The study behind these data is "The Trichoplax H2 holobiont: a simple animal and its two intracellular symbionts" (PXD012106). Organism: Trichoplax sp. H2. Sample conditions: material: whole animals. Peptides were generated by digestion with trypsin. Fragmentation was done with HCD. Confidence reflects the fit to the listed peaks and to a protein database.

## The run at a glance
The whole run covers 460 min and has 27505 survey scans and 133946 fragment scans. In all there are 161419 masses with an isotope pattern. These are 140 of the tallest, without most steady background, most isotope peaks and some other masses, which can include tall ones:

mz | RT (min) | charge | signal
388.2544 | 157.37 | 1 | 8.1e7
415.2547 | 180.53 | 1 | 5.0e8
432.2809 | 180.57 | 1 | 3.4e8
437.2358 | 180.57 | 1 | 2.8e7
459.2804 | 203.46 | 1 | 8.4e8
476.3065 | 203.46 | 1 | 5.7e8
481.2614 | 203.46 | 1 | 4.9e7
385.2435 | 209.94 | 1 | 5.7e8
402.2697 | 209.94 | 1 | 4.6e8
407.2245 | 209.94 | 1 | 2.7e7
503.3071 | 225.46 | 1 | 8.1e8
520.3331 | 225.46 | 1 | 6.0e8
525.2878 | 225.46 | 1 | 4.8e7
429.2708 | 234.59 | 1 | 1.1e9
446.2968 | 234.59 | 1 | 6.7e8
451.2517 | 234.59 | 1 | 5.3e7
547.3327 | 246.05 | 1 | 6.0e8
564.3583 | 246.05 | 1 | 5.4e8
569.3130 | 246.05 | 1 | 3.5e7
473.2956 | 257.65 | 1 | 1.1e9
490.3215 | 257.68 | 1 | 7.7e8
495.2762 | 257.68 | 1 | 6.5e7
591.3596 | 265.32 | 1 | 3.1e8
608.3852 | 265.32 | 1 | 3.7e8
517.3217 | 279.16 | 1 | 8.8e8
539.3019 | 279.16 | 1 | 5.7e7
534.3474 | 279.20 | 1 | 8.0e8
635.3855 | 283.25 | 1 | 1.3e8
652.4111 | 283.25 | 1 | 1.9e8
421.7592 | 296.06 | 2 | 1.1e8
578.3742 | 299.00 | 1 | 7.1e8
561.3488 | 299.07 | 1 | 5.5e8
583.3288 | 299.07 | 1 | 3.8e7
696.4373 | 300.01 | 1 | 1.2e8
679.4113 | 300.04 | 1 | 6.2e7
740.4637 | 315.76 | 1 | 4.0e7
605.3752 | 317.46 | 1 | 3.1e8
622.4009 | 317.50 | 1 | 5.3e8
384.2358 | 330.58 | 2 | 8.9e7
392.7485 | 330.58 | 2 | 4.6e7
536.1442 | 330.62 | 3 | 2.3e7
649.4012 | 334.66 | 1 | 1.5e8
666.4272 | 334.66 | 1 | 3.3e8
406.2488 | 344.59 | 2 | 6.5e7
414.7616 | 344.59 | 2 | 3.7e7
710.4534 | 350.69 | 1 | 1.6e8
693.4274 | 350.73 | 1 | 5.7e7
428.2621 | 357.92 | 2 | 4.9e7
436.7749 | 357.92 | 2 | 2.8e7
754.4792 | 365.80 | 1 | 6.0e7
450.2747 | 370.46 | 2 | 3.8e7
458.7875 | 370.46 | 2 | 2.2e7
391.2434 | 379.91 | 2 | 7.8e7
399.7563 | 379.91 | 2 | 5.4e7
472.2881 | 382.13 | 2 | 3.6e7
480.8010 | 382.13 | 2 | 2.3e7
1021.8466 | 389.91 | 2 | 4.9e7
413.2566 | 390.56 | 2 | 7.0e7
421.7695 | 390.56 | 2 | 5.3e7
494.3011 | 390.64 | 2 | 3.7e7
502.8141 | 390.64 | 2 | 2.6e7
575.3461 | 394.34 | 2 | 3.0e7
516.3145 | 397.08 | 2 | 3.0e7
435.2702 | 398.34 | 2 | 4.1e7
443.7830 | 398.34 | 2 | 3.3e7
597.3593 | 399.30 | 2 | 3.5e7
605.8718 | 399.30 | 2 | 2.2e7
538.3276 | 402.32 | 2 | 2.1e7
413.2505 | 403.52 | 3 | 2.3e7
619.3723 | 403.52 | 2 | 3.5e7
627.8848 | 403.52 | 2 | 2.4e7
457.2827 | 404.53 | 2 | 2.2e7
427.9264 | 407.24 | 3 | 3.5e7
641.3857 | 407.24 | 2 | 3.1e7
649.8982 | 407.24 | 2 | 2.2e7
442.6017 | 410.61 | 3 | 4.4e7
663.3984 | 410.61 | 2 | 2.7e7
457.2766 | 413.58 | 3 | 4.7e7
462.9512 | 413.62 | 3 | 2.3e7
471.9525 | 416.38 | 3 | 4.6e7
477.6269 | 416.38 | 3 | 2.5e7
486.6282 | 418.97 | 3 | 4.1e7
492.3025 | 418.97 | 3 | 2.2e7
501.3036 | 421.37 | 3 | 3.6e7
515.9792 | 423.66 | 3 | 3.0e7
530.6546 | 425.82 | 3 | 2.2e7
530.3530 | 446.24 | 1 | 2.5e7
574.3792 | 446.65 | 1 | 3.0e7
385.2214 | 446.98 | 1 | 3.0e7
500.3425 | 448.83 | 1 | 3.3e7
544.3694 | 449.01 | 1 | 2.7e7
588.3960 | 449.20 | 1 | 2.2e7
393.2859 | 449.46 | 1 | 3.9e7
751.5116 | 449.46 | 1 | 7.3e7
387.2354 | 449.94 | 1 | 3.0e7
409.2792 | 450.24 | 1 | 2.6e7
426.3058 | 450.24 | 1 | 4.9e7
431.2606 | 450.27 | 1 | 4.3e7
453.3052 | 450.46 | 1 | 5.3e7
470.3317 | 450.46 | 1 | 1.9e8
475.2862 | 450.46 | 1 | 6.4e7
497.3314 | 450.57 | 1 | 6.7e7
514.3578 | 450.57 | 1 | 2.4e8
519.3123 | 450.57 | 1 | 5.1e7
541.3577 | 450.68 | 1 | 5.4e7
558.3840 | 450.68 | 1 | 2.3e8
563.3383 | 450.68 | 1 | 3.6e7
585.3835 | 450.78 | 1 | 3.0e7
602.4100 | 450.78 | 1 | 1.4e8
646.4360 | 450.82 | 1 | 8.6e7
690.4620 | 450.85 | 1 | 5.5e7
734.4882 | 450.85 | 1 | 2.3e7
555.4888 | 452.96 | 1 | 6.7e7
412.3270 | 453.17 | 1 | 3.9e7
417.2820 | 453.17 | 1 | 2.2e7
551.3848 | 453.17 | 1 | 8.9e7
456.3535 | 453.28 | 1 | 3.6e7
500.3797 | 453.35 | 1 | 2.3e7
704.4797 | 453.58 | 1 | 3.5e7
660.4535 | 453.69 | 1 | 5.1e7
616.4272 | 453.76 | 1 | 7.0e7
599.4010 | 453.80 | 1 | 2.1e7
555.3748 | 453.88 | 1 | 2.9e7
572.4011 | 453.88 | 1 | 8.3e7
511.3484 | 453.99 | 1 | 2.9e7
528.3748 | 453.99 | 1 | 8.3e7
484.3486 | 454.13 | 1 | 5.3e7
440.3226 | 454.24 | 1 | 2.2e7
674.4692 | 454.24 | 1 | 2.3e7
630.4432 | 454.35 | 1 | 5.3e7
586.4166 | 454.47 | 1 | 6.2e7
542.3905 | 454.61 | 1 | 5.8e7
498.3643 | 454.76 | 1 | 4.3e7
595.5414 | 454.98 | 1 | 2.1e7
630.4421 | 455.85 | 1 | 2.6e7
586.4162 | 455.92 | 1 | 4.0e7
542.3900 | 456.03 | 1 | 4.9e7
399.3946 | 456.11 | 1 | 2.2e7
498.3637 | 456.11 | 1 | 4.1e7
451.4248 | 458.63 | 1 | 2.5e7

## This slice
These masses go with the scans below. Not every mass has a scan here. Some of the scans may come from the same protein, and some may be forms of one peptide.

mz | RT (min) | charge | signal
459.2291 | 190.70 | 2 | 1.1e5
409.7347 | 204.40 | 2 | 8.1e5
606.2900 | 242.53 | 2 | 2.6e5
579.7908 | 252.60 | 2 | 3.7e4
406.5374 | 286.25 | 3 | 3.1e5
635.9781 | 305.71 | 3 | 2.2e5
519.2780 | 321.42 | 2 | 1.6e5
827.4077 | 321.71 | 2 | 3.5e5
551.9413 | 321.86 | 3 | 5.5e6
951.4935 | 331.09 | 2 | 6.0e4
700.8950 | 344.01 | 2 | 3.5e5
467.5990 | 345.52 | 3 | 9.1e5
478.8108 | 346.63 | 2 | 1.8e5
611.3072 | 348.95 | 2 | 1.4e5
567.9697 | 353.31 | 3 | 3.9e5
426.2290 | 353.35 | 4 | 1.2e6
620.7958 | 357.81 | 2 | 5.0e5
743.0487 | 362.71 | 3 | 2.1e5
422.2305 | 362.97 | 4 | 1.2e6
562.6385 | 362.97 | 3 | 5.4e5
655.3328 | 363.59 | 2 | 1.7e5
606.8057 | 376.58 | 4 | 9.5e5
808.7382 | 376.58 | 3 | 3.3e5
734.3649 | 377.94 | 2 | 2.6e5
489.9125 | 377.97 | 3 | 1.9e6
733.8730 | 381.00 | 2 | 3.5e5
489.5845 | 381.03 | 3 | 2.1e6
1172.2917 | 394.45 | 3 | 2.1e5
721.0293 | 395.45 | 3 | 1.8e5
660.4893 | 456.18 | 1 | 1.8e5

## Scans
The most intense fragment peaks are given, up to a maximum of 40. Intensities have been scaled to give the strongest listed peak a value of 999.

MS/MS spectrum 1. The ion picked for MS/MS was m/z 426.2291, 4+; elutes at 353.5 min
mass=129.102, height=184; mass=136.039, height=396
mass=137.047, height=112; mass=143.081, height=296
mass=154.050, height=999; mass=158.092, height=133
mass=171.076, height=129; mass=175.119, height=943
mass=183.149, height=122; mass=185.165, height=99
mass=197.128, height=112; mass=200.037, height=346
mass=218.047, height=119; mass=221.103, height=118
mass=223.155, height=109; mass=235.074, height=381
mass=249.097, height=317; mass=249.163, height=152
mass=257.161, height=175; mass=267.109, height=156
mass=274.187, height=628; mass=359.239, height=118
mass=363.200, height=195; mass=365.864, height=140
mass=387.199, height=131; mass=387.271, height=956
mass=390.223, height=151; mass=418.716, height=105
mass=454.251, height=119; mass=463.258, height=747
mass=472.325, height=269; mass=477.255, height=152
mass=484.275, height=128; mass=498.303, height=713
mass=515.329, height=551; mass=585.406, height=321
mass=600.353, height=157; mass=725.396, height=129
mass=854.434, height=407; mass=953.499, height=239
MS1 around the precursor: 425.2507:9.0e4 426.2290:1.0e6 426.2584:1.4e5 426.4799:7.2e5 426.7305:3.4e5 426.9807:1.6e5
Call: SM(+15.99)PIRKDDEVQIVR
Reliability: probable, 90%
Next best: none in contention
Source protein: KOW domain-containing protein (TRIADDRAFT_63355, B3S343, Trichoplax adhaerens)
What each peak is: 175.119 y1; 274.187 y2; 387.271 y3; 515.329 y4; 235.074 b2; 158.092 y1-NH3; 257.161 y2-NH3; 498.303 y4-NH3; 171.076 b2-CH4SO; 725.396 int. PIRKDD

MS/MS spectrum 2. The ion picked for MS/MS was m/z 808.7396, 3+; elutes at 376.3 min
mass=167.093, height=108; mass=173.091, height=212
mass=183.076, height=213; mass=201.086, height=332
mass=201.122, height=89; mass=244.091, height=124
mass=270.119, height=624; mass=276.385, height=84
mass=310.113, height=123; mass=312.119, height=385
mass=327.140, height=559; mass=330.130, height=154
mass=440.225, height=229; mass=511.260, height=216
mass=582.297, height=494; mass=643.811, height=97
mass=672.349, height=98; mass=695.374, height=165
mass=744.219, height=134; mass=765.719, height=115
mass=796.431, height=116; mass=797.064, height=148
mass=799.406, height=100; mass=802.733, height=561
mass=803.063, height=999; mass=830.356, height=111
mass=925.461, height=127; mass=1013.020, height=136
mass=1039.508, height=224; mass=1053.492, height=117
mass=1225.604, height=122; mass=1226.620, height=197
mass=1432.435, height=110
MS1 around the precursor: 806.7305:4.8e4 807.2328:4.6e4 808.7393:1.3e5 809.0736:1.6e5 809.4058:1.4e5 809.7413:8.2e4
Call: EAEADKADQLKSVNETLAALGHN
Reliability: confident, 99%
Next best: none in contention
Source protein: Large ribosomal subunit protein uL13 (TRIADDRAFT_36021, B3RYA7, Trichoplax adhaerens)
What each peak is: 270.119 y2; 327.140 y3; 440.225 y4; 511.260 y5; 582.297 y6; 695.374 y7; 796.431 y8; 925.461 y9; 1039.508 y10; 1225.604 y12; 765.719 y22^3; 201.086 b2; 330.130 b3; 830.356 b8; 643.811 b12^2; 310.113 y3-NH3; 183.076 b2-H2O; 312.119 b3-H2O; 1053.492 b10-H2O; 173.091 a2; 802.733 precursor-H2O^3; 803.063 precursor-NH3^3; 244.091 int. DQ

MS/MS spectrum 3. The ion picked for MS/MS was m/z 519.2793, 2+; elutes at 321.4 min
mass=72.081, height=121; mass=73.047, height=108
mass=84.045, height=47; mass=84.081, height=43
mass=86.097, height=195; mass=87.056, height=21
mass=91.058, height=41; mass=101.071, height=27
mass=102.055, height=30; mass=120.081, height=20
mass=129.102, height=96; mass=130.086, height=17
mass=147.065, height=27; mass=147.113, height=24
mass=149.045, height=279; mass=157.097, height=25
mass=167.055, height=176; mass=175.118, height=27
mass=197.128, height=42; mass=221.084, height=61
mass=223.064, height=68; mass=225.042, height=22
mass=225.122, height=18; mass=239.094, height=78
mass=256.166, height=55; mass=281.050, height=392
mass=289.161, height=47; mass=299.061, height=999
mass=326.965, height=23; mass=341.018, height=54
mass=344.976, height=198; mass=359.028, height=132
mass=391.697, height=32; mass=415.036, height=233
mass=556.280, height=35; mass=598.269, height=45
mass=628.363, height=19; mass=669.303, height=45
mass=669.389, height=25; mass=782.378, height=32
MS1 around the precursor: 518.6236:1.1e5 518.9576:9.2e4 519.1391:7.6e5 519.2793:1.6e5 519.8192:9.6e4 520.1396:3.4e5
Call: VGVLAGHDNR
Reliability: confident, 99%
Next best: none in contention
Source protein: G protein beta 1 subunit (TRIADDRAFT_64010, B3RZG6, Trichoplax adhaerens)
What each peak is: 175.118 y1; 289.161 y2; 598.269 y5; 669.303 y6; 391.697 y7^2; 157.097 b2; 256.166 b3; 129.102 a2; 72.081 V immonium; 86.097 L/I immonium; 87.056 N immonium

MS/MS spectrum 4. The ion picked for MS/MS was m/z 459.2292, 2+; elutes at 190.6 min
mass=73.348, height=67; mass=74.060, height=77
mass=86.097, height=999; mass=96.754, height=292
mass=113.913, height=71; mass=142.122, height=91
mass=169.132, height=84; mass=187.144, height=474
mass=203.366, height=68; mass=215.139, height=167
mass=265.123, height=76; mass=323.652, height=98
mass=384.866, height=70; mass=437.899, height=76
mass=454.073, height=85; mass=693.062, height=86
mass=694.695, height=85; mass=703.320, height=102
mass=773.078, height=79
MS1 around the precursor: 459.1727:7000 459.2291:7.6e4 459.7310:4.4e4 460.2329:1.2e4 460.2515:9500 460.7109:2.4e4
Call: LTGPC(+57.02)GGQK
Reliability: probable, 90%
Next best: none in contention
Source protein: Copper acquisition factor BIM1-like domain-containing protein (TRIADDRAFT_64148, B3S475, Trichoplax adhaerens)
What each peak is: 323.652 y6^2; 703.320 y7; 215.139 b2; 187.144 a2; 74.060 T immonium; 86.097 L/I immonium

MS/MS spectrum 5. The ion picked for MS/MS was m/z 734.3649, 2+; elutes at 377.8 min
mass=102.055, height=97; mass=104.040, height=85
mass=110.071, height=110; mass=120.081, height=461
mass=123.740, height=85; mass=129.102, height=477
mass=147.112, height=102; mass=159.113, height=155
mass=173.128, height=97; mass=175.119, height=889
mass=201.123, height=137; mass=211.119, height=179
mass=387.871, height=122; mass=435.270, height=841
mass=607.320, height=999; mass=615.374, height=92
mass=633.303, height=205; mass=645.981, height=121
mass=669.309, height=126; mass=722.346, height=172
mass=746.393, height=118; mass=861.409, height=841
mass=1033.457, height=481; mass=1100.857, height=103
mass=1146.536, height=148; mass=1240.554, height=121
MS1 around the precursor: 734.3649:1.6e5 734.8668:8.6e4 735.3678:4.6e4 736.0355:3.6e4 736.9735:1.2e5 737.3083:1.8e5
Call: ARFEELN(+0.98)GDLFR
Reliability: confident, 99%
Next best: none in contention
Source protein: Heat shock cognate protein 70 (TRIADDRAFT_38294, B3S8M5, Trichoplax adhaerens)
What each peak is: 175.119 y1; 435.270 y3; 607.320 y5; 722.346 y6; 633.303 b5; 861.409 b7; 1033.457 b9; 1146.536 b10; 211.119 b2-NH3; 102.055 E immonium; 120.081 F immonium

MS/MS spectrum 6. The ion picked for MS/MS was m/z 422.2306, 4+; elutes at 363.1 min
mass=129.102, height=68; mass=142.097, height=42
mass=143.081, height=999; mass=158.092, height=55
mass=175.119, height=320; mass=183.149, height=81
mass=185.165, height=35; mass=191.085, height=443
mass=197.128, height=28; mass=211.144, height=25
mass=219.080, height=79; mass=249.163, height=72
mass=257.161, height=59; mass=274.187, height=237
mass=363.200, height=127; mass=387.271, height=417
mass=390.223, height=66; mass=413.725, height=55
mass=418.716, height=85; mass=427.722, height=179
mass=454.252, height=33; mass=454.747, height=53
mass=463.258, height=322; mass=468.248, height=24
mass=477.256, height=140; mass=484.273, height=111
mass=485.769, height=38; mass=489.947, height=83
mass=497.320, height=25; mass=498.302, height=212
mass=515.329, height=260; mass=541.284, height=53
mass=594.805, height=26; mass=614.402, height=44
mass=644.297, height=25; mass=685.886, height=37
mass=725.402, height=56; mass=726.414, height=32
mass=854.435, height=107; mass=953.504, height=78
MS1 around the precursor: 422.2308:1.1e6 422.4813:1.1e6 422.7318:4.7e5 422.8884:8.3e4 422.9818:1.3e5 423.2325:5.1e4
Against scan 1, the neutral mass is about 15.99 Da lighter. The peaks in common include scan 1's y1, y2, y3 and y4. Moved by the same mass: scan 1's b2 to 219.080.
Call: SMPIRKDDEVQIVR
Reliability: confident, 99%
Next best: none in contention
Source protein: KOW domain-containing protein (TRIADDRAFT_63355, B3S343, Trichoplax adhaerens)
What each peak is: 175.119 y1; 274.187 y2; 387.271 y3; 515.329 y4; 614.402 y5; 685.886 y11^2; 489.947 y12^3; 219.080 b2; 158.092 y1-NH3; 257.161 y2-NH3; 497.320 y4-H2O; 498.302 y4-NH3; 726.414 y6-NH3; 191.085 a2; 183.149 int. PI-CO; 211.144 int. PI

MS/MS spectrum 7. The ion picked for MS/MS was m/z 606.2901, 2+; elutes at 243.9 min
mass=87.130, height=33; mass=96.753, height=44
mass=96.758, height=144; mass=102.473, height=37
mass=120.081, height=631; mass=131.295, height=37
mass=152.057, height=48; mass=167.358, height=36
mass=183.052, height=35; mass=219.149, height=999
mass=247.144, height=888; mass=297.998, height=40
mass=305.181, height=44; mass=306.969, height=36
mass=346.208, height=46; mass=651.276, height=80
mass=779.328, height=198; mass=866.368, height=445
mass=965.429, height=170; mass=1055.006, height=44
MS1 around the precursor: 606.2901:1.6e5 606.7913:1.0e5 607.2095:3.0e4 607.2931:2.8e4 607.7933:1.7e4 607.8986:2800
Call: VFVSGAC(+57.02)DASAK
Reliability: probable, 90%
Next best: none in contention
Source protein: G protein beta 1 subunit (TRIADDRAFT_64010, B3RZG6, Trichoplax adhaerens)
What each peak is: 305.181 y3; 651.276 y6; 779.328 y8; 866.368 y9; 965.429 y10; 247.144 b2; 346.208 b3; 219.149 a2; 120.081 F immonium

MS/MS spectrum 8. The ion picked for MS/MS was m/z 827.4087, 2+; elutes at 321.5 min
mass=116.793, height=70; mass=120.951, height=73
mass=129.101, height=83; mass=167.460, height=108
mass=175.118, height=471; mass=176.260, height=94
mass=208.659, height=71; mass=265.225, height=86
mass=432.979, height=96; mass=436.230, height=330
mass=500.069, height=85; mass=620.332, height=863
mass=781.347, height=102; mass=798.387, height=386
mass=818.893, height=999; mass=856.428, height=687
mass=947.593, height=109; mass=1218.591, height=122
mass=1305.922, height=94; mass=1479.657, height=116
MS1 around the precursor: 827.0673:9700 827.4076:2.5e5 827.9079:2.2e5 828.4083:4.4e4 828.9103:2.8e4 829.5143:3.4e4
Call: NANDINRPPPEFNR
Reliability: probable, 90%
Next best: none in contention
Source protein: FERM domain-containing protein (TRIADDRAFT_64069, B3S275, Trichoplax adhaerens)
What each peak is: 175.118 y1; 436.230 y3; 856.428 y7; 620.332 y10^2; 798.387 b7; 1218.591 b11; 781.347 b7-NH3; 818.893 precursor-NH3^2

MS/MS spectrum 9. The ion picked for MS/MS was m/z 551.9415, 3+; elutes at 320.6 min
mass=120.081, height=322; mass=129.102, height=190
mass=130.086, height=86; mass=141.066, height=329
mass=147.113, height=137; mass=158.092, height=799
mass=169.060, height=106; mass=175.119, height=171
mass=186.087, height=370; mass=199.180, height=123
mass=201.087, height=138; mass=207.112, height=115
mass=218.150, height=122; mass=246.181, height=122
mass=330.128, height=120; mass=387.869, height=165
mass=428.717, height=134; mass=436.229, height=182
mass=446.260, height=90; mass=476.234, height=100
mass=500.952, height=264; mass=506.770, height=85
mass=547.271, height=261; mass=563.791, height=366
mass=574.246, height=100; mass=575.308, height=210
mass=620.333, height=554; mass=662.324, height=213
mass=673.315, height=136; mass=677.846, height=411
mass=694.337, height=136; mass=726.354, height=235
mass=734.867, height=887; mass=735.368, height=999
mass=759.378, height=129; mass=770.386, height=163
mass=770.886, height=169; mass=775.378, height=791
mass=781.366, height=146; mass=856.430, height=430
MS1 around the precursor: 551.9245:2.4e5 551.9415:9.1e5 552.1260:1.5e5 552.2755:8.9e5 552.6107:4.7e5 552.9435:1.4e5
The same neutral mass as scan 8, in a different charge state. Shared peaks include scan 8's y1, y3, y7 and y10^2.
Call: NANDINRPPPEFNR
Reliability: confident, 99%
Next best: none in contention
Source protein: FERM domain-containing protein (TRIADDRAFT_64069, B3S275, Trichoplax adhaerens)
What each peak is: 175.119 y1; 436.229 y3; 662.324 y5; 759.378 y6; 856.430 y7; 428.717 y7^2; 506.770 y8^2; 563.791 y9^2; 620.333 y10^2; 677.846 y11^2; 734.867 y12^2; 770.386 y13^2; 186.087 b2; 726.354 y12-NH3^2; 169.060 b2-NH3; 158.092 a2; 120.081 F immonium; 735.368 y12^2 isotope; 770.886 y13^2 isotope

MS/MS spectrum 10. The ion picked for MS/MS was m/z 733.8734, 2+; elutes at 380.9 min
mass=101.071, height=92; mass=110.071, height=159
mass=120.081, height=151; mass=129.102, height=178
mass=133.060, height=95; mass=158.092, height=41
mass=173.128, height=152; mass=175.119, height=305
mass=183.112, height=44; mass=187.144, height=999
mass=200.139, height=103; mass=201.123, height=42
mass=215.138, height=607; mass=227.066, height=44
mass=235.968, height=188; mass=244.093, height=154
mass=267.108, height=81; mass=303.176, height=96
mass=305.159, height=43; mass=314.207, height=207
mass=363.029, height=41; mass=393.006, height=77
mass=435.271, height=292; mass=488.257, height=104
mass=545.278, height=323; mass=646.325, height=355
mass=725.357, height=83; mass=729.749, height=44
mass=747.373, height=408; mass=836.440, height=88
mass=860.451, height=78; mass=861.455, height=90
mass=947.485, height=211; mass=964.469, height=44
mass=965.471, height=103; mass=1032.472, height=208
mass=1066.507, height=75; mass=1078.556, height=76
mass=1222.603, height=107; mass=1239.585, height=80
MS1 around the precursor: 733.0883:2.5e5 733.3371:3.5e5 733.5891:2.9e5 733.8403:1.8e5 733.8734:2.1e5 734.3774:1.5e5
Against scan 5, this peptide measures about 0.98 Da lighter. Recurring here: that scan's y1 and y3. Shifted by that mass: that scan's b9 to 1032.472.
Call: ARFEELNGDLFR
Reliability: probable, 90%
Next best: none in contention
Source protein: Heat shock cognate protein 70 (TRIADDRAFT_38294, B3S8M5, Trichoplax adhaerens)
What each peak is: 175.119 y1; 435.271 y3; 1239.585 y10; 1032.472 b9; 158.092 y1-NH3; 305.159 y2-NH3; 725.357 precursor-NH3^2; 120.081 F immonium

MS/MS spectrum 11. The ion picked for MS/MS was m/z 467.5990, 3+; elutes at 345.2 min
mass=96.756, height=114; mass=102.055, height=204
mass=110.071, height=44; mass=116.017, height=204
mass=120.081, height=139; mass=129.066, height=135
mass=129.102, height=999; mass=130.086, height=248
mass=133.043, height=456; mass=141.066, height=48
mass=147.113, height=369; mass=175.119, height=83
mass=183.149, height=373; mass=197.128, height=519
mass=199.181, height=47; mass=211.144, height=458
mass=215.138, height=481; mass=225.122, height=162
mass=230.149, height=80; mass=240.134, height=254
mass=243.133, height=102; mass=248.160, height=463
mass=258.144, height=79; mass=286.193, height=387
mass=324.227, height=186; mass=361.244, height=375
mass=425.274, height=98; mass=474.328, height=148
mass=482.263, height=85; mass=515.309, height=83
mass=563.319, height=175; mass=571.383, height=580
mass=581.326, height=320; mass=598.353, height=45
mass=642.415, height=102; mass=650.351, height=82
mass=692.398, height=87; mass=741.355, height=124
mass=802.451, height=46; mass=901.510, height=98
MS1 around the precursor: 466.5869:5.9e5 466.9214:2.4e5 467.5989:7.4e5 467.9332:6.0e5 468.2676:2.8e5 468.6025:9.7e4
Call: ELEKVC(+57.02)APIITK
Reliability: confident, 99%
Next best: none in contention
Source protein: Heat shock cognate protein 70 (TRIADDRAFT_38294, B3S8M5, Trichoplax adhaerens)
What each peak is: 147.113 y1; 248.160 y2; 361.244 y3; 474.328 y4; 571.383 y5; 286.193 y5^2; 642.415 y6; 802.451 y7; 901.510 y8; 515.309 y9^2; 243.133 b2; 129.102 y1-H2O; 130.086 y1-NH3; 230.149 y2-H2O; 225.122 b2-H2O; 482.263 b4-H2O; 581.326 b5-H2O; 741.355 b6-H2O; 102.055 a1; 215.138 a2; 183.149 int. PI-CO; 211.144 int. PI; 240.134 int. EK-H2O; 258.144 int. EK; 324.227 int. PII; 425.274 int. PIIT; 133.043 C(cam) immonium

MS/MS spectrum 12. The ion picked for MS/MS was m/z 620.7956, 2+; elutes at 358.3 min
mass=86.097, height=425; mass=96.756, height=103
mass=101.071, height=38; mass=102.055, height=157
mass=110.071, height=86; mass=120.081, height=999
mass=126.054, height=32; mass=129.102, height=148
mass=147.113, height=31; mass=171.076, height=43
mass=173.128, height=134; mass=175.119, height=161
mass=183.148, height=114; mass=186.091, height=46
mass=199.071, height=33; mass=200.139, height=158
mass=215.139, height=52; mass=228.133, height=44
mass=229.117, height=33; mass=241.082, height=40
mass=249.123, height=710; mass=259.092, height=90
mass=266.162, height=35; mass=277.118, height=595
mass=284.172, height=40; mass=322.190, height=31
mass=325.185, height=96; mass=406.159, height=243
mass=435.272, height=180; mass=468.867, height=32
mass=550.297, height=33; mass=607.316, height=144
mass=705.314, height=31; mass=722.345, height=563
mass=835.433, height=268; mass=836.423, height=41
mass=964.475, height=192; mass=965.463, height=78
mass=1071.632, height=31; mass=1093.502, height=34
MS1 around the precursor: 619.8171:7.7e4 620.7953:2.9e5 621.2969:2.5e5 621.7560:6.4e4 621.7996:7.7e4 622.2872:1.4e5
Against scan 5, this peptide measures about 227.14 Da lighter. The peaks in common include scan 5's y1, y3, y5 and y6. Moved by the same mass: that scan's b5 to 406.159 (b3 here).
Call: FEELN(+0.98)GDLFR
Reliability: confident, 99%
Next best: none in contention
Source protein: Heat shock cognate protein 70 (TRIADDRAFT_38294, B3S8M5, Trichoplax adhaerens)
What each peak is: 175.119 y1; 322.190 y2; 435.272 y3; 550.297 y4; 607.316 y5; 722.345 y6; 835.433 y7; 964.475 y8; 1093.502 y9; 277.118 b2; 406.159 b3; 705.314 y6-NH3; 249.123 a2; 229.117 int. LN(+0.98); 241.082 int. EE-H2O; 259.092 int. EE; 86.097 L/I immonium; 102.055 E immonium; 120.081 F immonium

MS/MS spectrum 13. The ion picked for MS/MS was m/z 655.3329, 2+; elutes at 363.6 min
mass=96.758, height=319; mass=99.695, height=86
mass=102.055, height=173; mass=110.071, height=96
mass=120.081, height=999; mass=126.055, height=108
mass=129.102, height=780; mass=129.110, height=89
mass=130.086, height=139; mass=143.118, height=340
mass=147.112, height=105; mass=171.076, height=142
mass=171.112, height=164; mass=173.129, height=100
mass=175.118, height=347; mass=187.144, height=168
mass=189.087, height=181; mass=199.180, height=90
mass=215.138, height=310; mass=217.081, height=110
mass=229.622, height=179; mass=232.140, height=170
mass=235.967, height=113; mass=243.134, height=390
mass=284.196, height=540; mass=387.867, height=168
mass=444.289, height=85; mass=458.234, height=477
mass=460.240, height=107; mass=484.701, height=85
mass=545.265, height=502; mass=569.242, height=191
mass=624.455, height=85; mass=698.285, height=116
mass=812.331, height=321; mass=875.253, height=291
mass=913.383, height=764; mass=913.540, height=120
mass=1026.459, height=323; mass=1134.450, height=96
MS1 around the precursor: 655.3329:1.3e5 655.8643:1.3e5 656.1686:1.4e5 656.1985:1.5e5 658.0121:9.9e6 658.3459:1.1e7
Call: GLLLTNEFC(+57.02)SR
Reliability: confident, 99%
Next best: none in contention
Source protein: 6-phosphofructokinase (TRIADDRAFT_28803, B3S470, Trichoplax adhaerens)
What each peak is: 175.118 y1; 569.242 y4; 698.285 y5; 812.331 y6; 913.383 y7; 1026.459 y8; 171.112 b2; 284.196 b3; 143.118 a2; 187.144 int. LT-CO; 215.138 int. LT; 102.055 E immonium; 120.081 F immonium

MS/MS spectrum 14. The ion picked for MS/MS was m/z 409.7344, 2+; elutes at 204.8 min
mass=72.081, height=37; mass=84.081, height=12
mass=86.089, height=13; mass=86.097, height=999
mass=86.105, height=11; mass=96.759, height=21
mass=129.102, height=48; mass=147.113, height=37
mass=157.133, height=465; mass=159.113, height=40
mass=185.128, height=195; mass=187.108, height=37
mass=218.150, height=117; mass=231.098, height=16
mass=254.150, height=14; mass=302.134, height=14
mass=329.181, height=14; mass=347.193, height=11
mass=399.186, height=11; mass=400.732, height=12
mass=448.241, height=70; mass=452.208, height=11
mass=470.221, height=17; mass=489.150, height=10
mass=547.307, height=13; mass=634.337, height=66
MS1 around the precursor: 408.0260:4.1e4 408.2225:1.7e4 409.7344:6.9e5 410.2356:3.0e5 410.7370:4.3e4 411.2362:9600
Call: LASVTEAK
Reliability: confident, 99%
Next best: none in contention
Source protein: FERM domain-containing protein (TRIADDRAFT_64069, B3S275, Trichoplax adhaerens)
What each peak is: 147.113 y1; 218.150 y2; 347.193 y3; 448.241 y4; 547.307 y5; 634.337 y6; 185.128 b2; 129.102 y1-H2O; 329.181 y3-H2O; 254.150 b3-H2O; 157.133 a2; 400.732 precursor-H2O^2; 159.113 int. SV-CO; 187.108 int. SV; 231.098 int. TE; 302.134 int. TEA; 72.081 V immonium; 84.081 K-NH3 immonium; 86.097 L/I immonium

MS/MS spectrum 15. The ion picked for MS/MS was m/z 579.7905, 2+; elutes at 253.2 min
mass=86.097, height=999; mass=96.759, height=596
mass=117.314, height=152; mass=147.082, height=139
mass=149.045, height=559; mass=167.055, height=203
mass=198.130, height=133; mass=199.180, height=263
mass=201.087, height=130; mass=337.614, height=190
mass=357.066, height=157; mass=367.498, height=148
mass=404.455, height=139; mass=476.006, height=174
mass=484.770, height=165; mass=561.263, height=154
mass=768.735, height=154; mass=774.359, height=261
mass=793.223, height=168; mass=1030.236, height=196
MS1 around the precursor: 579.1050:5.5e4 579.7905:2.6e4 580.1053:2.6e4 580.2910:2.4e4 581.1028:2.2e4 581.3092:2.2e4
Call: EAAINVAEGER
Reliability: possible, 55%
Next best: anything else [possible, 45%]
Source protein: Band 7 domain-containing protein (TRIADDRAFT_54715, B3RSS8, Trichoplax adhaerens), if the peptide is right
What each peak is: 561.263 y5; 774.359 y7; 201.087 b2; 86.097 L/I immonium

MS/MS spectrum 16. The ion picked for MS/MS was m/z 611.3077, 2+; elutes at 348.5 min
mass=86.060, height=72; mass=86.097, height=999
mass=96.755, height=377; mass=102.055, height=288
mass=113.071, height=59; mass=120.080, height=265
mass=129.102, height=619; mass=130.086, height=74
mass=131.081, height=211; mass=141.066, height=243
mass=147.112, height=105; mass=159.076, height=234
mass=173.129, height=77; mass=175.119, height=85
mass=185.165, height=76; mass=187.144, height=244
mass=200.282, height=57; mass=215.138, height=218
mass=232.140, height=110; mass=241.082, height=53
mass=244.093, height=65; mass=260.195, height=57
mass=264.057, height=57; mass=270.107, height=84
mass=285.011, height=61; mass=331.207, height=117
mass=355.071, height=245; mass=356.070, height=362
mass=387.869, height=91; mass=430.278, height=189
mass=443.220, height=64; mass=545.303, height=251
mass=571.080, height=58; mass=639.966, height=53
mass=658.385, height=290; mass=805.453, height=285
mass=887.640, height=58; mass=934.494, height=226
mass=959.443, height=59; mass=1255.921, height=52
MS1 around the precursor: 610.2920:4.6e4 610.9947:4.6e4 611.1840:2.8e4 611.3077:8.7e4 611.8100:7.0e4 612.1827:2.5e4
Call: GTEEFLDVVGR
Reliability: confident, 99%
Next best: none in contention
Source protein: 2-amino-3-ketobutyrate coenzyme A ligase, mitochondrial (TRIADDRAFT_19375, B3RKQ9, Trichoplax adhaerens)
What each peak is: 175.119 y1; 232.140 y2; 331.207 y3; 430.278 y4; 545.303 y5; 658.385 y6; 805.453 y7; 934.494 y8; 159.076 b2; 141.066 b2-H2O; 270.107 b3-H2O; 131.081 a2; 86.097 L/I immonium; 102.055 E immonium; 120.080 F immonium

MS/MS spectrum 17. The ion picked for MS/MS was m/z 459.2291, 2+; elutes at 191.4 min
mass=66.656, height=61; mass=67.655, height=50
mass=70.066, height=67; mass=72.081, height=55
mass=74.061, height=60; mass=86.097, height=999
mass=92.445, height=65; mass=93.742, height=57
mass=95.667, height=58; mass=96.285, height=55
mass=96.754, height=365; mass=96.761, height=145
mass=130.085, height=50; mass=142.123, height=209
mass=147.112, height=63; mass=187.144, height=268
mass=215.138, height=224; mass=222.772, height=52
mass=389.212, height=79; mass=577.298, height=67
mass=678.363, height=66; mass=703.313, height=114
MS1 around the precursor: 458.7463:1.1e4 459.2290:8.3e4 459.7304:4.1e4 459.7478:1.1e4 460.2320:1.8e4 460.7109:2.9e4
Call: LTGPC(+57.02)GGQK
Reliability: probable, 90%
Next best: none in contention
Source protein: Copper acquisition factor BIM1-like domain-containing protein (TRIADDRAFT_64148, B3S475, Trichoplax adhaerens)
What each peak is: 147.112 y1; 389.212 y4; 703.313 y7; 215.138 b2; 130.085 y1-NH3; 187.144 a2; 70.066 P immonium; 74.061 T immonium; 86.097 L/I immonium

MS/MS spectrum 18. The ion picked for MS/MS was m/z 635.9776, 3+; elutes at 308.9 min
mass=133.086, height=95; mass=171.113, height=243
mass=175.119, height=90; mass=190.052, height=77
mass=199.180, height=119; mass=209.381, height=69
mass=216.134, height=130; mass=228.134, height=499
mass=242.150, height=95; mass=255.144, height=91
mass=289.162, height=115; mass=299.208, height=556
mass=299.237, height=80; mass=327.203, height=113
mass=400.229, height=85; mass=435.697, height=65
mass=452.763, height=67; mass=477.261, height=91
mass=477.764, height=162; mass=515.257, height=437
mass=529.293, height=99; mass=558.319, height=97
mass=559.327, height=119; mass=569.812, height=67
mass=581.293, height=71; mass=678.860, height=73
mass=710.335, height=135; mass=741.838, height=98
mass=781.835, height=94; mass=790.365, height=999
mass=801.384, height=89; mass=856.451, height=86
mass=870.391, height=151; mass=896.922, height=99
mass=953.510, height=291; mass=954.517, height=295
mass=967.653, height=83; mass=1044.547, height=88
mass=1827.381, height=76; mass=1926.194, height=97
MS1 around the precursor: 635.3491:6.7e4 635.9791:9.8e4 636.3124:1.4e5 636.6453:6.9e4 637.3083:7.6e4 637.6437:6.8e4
Call: IGGVPPKEEEPEEPENR
Reliability: confident, 99%
Next best: none in contention
Source protein: FERM domain-containing protein (TRIADDRAFT_64069, B3S275, Trichoplax adhaerens)
What each peak is: 175.119 y1; 289.162 y2; 515.257 y4; 870.391 y7; 435.697 y7^2; 741.838 y12^2; 790.365 y13^2; 896.922 y16^2; 171.113 b2; 228.134 b3; 327.203 b4; 299.208 a4; 581.293 int. PPKEE; 710.335 int. PPKEEE

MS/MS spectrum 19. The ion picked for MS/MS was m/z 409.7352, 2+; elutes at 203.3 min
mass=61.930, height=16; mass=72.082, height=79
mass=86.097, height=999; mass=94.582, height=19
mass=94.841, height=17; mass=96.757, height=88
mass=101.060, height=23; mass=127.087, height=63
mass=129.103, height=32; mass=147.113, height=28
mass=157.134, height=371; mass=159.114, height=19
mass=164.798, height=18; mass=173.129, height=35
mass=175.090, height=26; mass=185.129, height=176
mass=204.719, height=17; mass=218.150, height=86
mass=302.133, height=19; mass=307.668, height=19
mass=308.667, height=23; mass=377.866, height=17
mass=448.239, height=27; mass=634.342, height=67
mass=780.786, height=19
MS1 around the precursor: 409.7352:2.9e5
Same precursor as scan 14, but 2 min earlier. The peaks in common include scan 14's b2, y1, y2, y4 and y6.
Call: LASVTEAK
Reliability: probable, 95%
Next best: none in contention
Source protein: FERM domain-containing protein (TRIADDRAFT_64069, B3S275, Trichoplax adhaerens)
What each peak is: 147.113 y1; 218.150 y2; 448.239 y4; 634.342 y6; 185.129 b2; 129.103 y1-H2O; 308.667 y6-H2O^2; 157.134 a2; 302.133 int. TEA; 72.082 V immonium; 86.097 L/I immonium

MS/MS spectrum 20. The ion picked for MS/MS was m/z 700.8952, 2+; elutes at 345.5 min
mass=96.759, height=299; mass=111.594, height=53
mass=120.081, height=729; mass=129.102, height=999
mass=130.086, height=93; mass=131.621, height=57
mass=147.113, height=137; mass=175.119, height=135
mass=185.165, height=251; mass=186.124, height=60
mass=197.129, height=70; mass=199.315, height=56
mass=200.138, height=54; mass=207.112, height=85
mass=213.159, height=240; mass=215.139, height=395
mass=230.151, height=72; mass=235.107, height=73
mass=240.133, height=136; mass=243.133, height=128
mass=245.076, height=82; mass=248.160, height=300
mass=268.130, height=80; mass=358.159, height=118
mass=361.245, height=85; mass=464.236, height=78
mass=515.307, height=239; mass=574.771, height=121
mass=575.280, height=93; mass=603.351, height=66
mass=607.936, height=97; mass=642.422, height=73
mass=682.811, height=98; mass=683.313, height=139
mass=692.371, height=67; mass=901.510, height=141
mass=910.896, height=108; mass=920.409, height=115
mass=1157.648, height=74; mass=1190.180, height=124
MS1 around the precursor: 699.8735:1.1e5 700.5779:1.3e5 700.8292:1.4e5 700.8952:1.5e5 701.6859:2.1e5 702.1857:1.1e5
The same neutral mass as scan 11, in a different charge state and at about the same time. The peaks in common include that scan's b2, y1, y2, y3, y6, y8 and y9^2.
Call: ELEKVC(+57.02)APIITK
Reliability: confident, 99%
Next best: none in contention
Source protein: Heat shock cognate protein 70 (TRIADDRAFT_38294, B3S8M5, Trichoplax adhaerens)
What each peak is: 147.113 y1; 248.160 y2; 361.245 y3; 642.422 y6; 901.510 y8; 515.307 y9^2; 243.133 b2; 464.236 b8^2; 129.102 y1-H2O; 130.086 y1-NH3; 230.151 y2-H2O; 215.139 a2; 692.371 precursor-NH3^2

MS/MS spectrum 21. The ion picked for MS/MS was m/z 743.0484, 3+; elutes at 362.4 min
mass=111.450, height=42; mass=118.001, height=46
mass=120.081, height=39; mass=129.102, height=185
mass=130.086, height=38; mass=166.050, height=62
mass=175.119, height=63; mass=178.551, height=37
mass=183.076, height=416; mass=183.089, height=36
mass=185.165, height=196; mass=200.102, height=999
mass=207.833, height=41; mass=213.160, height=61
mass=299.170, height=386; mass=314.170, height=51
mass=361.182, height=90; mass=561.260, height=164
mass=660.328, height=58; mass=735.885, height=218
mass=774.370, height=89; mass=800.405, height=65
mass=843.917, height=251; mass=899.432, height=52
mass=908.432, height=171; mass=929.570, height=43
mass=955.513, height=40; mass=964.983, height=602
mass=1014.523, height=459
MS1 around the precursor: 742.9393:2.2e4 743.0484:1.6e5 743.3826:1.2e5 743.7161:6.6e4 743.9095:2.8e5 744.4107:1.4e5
Call: AQVLESEGVREAAINVAEGER
Reliability: confident, 99%
Next best: none in contention
Source protein: Band 7 domain-containing protein (TRIADDRAFT_54715, B3RSS8, Trichoplax adhaerens)
What each peak is: 175.119 y1; 361.182 y3; 561.260 y5; 660.328 y6; 774.370 y7; 735.885 y14^2; 800.405 y15^2; 843.917 y16^2; 964.983 y18^2; 1014.523 y19^2; 200.102 b2; 299.170 b3; 899.432 y17-H2O^2; 183.076 b2-NH3; 185.165 int. VL-CO; 213.160 int. VL

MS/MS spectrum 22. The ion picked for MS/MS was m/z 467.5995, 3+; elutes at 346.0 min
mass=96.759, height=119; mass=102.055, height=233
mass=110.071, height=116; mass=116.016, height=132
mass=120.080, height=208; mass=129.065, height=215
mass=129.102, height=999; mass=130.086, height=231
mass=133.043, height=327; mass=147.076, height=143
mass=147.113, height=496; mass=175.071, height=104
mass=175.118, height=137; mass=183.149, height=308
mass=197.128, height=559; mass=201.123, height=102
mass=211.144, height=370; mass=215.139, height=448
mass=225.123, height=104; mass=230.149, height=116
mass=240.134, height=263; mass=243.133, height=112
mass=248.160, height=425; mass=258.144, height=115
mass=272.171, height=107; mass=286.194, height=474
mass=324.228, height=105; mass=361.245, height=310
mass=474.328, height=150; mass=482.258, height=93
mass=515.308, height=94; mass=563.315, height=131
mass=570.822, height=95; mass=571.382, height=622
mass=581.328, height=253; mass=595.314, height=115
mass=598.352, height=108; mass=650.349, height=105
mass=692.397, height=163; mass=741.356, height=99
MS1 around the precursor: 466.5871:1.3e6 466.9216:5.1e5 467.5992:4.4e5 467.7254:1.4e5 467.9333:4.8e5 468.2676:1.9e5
The same neutral mass as scan 20, at another charge and at about the same time. Recurring here: scan 20's b2, y1, y2, y3 and y9^2.
Call: ELEKVC(+57.02)APIITK
Reliability: confident, 99%
Next best: none in contention
Source protein: Heat shock cognate protein 70 (TRIADDRAFT_38294, B3S8M5, Trichoplax adhaerens)
What each peak is: 147.113 y1; 248.160 y2; 361.245 y3; 474.328 y4; 571.382 y5; 286.194 y5^2; 515.308 y9^2; 243.133 b2; 129.102 y1-H2O; 130.086 y1-NH3; 230.149 y2-H2O; 570.822 y10-H2O^2; 225.123 b2-H2O; 482.258 b4-H2O; 581.328 b5-H2O; 741.356 b6-H2O; 102.055 a1; 215.139 a2; 183.149 int. PI-CO; 211.144 int. PI; 240.134 int. EK-H2O; 258.144 int. EK; 324.228 int. PII; 133.043 C(cam) immonium

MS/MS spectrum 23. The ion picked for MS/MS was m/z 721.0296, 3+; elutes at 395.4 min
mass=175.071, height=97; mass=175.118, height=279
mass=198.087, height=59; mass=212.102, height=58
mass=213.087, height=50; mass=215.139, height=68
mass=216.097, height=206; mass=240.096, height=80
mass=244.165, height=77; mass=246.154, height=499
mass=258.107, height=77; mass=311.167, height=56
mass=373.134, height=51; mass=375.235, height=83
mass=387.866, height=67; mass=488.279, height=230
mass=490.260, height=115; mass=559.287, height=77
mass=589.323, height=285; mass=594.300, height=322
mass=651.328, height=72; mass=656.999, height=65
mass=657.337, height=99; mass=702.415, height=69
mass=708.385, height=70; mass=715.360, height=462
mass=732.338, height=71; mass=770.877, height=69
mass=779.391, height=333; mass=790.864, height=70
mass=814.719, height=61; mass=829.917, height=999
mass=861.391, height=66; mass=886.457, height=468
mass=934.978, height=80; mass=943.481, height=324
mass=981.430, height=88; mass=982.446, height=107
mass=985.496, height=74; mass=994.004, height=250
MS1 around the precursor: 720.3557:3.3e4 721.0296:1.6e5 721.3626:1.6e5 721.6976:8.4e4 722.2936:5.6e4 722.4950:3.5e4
Call: SSTNLTQEIARVEEDLEAR
Reliability: confident, 99%
Next best: none in contention
Source protein: peptidylprolyl isomerase (TRIADDRAFT_53397, B3RP42, Trichoplax adhaerens)
What each peak is: 175.118 y1; 246.154 y2; 488.279 y4; 594.300 y10^2; 779.391 y13^2; 829.917 y14^2; 886.457 y15^2; 943.481 y16^2; 994.004 y17^2; 175.071 b2; 732.338 b7; 861.391 b8; 715.360 b13^2; 934.978 y16-NH3^2; 985.496 y17-NH3^2; 258.107 b3-H2O; 373.134 b4-NH3; 770.877 b14-H2O^2; 198.087 int. TN-H2O; 215.139 int. LT; 216.097 int. TN

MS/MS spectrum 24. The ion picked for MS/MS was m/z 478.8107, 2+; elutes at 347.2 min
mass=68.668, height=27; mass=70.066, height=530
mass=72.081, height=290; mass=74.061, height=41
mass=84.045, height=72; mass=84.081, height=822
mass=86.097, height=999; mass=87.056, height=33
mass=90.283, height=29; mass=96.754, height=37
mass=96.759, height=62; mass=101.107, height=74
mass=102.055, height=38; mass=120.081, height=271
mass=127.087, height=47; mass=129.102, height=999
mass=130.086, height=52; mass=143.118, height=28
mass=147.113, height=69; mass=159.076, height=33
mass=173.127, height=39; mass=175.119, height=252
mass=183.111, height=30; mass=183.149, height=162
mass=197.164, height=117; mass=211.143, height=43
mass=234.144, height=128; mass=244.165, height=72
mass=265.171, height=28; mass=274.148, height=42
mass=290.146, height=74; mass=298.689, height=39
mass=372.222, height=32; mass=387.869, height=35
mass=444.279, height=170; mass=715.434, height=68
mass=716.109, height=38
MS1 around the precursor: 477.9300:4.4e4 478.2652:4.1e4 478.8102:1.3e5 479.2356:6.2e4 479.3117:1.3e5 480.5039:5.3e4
Call: KILSAPLSK
Reliability: confident, 98%
Next best: none in contention
Source protein: KOW domain-containing protein (TRIADDRAFT_63355, B3S343, Trichoplax adhaerens)
What each peak is: 147.113 y1; 234.144 y2; 444.279 y4; 715.434 y7; 129.102 y1-H2O; 130.086 y1-NH3; 101.107 a1; 70.066 P immonium; 84.081 K-NH3 immonium; 86.097 L/I immonium

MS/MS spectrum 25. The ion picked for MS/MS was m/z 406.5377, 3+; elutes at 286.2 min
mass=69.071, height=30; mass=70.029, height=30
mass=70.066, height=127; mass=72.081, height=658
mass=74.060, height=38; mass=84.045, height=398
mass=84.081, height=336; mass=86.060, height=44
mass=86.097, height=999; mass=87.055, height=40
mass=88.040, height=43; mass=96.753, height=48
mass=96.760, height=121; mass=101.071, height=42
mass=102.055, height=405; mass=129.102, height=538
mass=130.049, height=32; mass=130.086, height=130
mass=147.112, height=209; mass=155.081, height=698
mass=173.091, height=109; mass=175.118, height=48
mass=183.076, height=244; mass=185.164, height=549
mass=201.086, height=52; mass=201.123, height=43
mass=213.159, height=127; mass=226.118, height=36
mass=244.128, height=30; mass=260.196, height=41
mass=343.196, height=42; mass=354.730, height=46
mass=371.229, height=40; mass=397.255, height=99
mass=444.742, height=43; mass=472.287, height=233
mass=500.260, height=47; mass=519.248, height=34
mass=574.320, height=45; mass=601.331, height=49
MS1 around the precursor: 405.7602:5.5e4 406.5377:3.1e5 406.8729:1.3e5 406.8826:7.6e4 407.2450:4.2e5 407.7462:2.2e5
Call: EAEADKADQLK
Reliability: confident, 99%
Next best: none in contention
Source protein: Large ribosomal subunit protein uL13 (TRIADDRAFT_36021, B3RYA7, Trichoplax adhaerens)
What each peak is: 147.112 y1; 74.060 y1^2; 260.196 y2; 574.320 y5; 444.742 y8^2; 201.086 b2; 129.102 y1-H2O; 130.086 y1-NH3; 371.229 y3-NH3; 343.196 y6-NH3^2; 500.260 y9-H2O^2; 183.076 b2-H2O; 102.055 a1; 173.091 a2; 84.045 E-H2O immonium; 84.081 K-NH3 immonium; 86.097 L/I immonium; 88.040 D immonium; 101.071 Q immonium

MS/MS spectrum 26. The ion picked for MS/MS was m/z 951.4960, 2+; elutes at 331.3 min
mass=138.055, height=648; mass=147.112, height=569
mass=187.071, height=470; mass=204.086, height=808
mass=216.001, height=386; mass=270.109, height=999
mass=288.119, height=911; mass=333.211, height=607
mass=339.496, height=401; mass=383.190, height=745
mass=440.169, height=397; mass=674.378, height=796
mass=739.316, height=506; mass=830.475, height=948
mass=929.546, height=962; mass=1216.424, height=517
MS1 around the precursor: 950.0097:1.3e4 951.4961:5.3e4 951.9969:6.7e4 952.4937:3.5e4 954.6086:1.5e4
Call: DATLSAGDEIVGVNNISVK
Reliability: probable, 90%
Next best: none in contention
Source protein: PRKCA-binding protein (TRIADDRAFT_53974, B3RMJ9, Trichoplax adhaerens)
What each peak is: 147.112 y1; 333.211 y3; 674.378 y6; 830.475 y8; 929.546 y9; 187.071 b2; 288.119 b3; 270.109 b3-H2O; 383.190 b4-H2O

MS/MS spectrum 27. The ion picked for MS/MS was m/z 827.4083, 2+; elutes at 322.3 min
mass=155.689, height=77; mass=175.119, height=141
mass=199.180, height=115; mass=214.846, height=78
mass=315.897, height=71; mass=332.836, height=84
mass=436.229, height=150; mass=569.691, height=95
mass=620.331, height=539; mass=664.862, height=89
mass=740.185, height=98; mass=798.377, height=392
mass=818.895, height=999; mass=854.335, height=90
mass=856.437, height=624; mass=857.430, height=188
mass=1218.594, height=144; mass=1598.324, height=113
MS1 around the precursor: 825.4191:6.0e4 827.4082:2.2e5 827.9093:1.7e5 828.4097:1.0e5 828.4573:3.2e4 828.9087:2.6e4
Same neutral mass as scan 9, in a different charge state, but 2 min later. The peaks in common include that scan's y1, y3, y7 and y10^2.
Call: NANDINRPPPEFNR
Reliability: probable, 90%
Next best: none in contention
Source protein: FERM domain-containing protein (TRIADDRAFT_64069, B3S275, Trichoplax adhaerens)
What each peak is: 175.119 y1; 436.229 y3; 856.437 y7; 620.331 y10^2; 798.377 b7; 1218.594 b11; 818.895 precursor-NH3^2

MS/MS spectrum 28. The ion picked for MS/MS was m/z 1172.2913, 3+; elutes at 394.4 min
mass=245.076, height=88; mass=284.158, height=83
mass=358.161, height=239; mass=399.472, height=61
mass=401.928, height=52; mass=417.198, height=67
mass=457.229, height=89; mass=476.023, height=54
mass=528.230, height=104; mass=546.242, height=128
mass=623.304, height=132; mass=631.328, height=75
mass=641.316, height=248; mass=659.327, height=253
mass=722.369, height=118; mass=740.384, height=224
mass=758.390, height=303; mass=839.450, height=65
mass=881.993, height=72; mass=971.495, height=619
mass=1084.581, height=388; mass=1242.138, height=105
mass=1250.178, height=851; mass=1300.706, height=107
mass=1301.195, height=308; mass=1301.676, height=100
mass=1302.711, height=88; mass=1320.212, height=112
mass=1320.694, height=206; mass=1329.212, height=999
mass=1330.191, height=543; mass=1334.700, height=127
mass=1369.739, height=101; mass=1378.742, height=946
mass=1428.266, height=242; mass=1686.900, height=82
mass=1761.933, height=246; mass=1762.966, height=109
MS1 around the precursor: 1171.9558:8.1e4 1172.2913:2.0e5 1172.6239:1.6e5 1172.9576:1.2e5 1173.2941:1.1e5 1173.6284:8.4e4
Call: unknown

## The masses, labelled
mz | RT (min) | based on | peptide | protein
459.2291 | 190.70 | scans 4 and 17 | LTGPC(+57.02)GGQK | Copper acquisition factor BIM1-like domain-containing protein (B3S475)
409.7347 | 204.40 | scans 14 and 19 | LASVTEAK | FERM domain-containing protein (B3S275)
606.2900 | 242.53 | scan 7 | VFVSGAC(+57.02)DASAK | G protein beta 1 subunit (B3RZG6)
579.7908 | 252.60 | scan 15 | EAAINVAEGER (uncertain) | Band 7 domain-containing protein (B3RSS8), if the peptide is right
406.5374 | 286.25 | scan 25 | EAEADKADQLK | Large ribosomal subunit protein uL13 (B3RYA7)
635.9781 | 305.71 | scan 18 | IGGVPPKEEEPEEPENR | FERM domain-containing protein (B3S275)
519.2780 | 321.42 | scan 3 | VGVLAGHDNR | G protein beta 1 subunit (B3RZG6)
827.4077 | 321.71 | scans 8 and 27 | NANDINRPPPEFNR | FERM domain-containing protein (B3S275)
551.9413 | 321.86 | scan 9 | NANDINRPPPEFNR | FERM domain-containing protein (B3S275)
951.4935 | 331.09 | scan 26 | DATLSAGDEIVGVNNISVK | PRKCA-binding protein (B3RMJ9)
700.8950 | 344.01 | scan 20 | ELEKVC(+57.02)APIITK | Heat shock cognate protein 70 (B3S8M5)
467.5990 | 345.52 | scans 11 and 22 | ELEKVC(+57.02)APIITK | Heat shock cognate protein 70 (B3S8M5)
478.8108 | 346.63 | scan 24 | KILSAPLSK | KOW domain-containing protein (B3S343)
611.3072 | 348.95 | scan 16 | GTEEFLDVVGR | 2-amino-3-ketobutyrate coenzyme A ligase, mitochondrial (B3RKQ9)
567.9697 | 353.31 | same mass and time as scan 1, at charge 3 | SM(+15.99)PIRKDDEVQIVR | KOW domain-containing protein (B3S343)
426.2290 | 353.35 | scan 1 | SM(+15.99)PIRKDDEVQIVR | KOW domain-containing protein (B3S343)
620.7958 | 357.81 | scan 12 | FEELN(+0.98)GDLFR | Heat shock cognate protein 70 (B3S8M5)
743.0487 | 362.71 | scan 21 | AQVLESEGVREAAINVAEGER | Band 7 domain-containing protein (B3RSS8)
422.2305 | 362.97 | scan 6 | SMPIRKDDEVQIVR | KOW domain-containing protein (B3S343)
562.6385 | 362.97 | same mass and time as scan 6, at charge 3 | SMPIRKDDEVQIVR | KOW domain-containing protein (B3S343)
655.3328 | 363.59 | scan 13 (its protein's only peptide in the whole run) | GLLLTNEFC(+57.02)SR | 6-phosphofructokinase (B3S470) (rests on one peptide)
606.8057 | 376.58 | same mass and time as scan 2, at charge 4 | EAEADKADQLKSVNETLAALGHN | Large ribosomal subunit protein uL13 (B3RYA7)
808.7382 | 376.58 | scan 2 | EAEADKADQLKSVNETLAALGHN | Large ribosomal subunit protein uL13 (B3RYA7)
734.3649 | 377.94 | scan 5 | ARFEELN(+0.98)GDLFR | Heat shock cognate protein 70 (B3S8M5)
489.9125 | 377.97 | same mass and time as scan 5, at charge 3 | ARFEELN(+0.98)GDLFR | Heat shock cognate protein 70 (B3S8M5)
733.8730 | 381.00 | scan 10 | ARFEELNGDLFR | Heat shock cognate protein 70 (B3S8M5)
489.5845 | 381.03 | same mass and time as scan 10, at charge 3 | ARFEELNGDLFR | Heat shock cognate protein 70 (B3S8M5)
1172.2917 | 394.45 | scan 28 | unknown | -
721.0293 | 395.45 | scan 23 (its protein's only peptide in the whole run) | SSTNLTQEIARVEEDLEAR | peptidylprolyl isomerase (B3RP42) (rests on one peptide)
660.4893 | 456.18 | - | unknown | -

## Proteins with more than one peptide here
- Scans 1, 6 and 24: 2 peptides of KOW domain-containing protein (TRIADDRAFT_63355, B3S343, Trichoplax adhaerens). These scans cover residues 28-36 and 46-59 of its 145 residues.
- Scans 2 and 25: 2 peptides of Large ribosomal subunit protein uL13 (TRIADDRAFT_36021, B3RYA7, Trichoplax adhaerens). These scans cover residues 180-202 of its 202 residues.
- Scans 3 and 7: 2 peptides of G protein beta 1 subunit (TRIADDRAFT_64010, B3RZG6, Trichoplax adhaerens). These scans cover residues 199-210 and 306-315 of its 341 residues.
- Scans 5, 10, 11, 12, 20 and 22: 3 peptides of Heat shock cognate protein 70 (TRIADDRAFT_38294, B3S8M5, Trichoplax adhaerens). These scans cover residues 300-311 and 598-609 of its 659 residues.
- Scans 8, 9, 14, 18, 19 and 27: 3 peptides of FERM domain-containing protein (TRIADDRAFT_64069, B3S275, Trichoplax adhaerens). These scans cover residues 229-236, 259-272 and 284-300 of its 395 residues.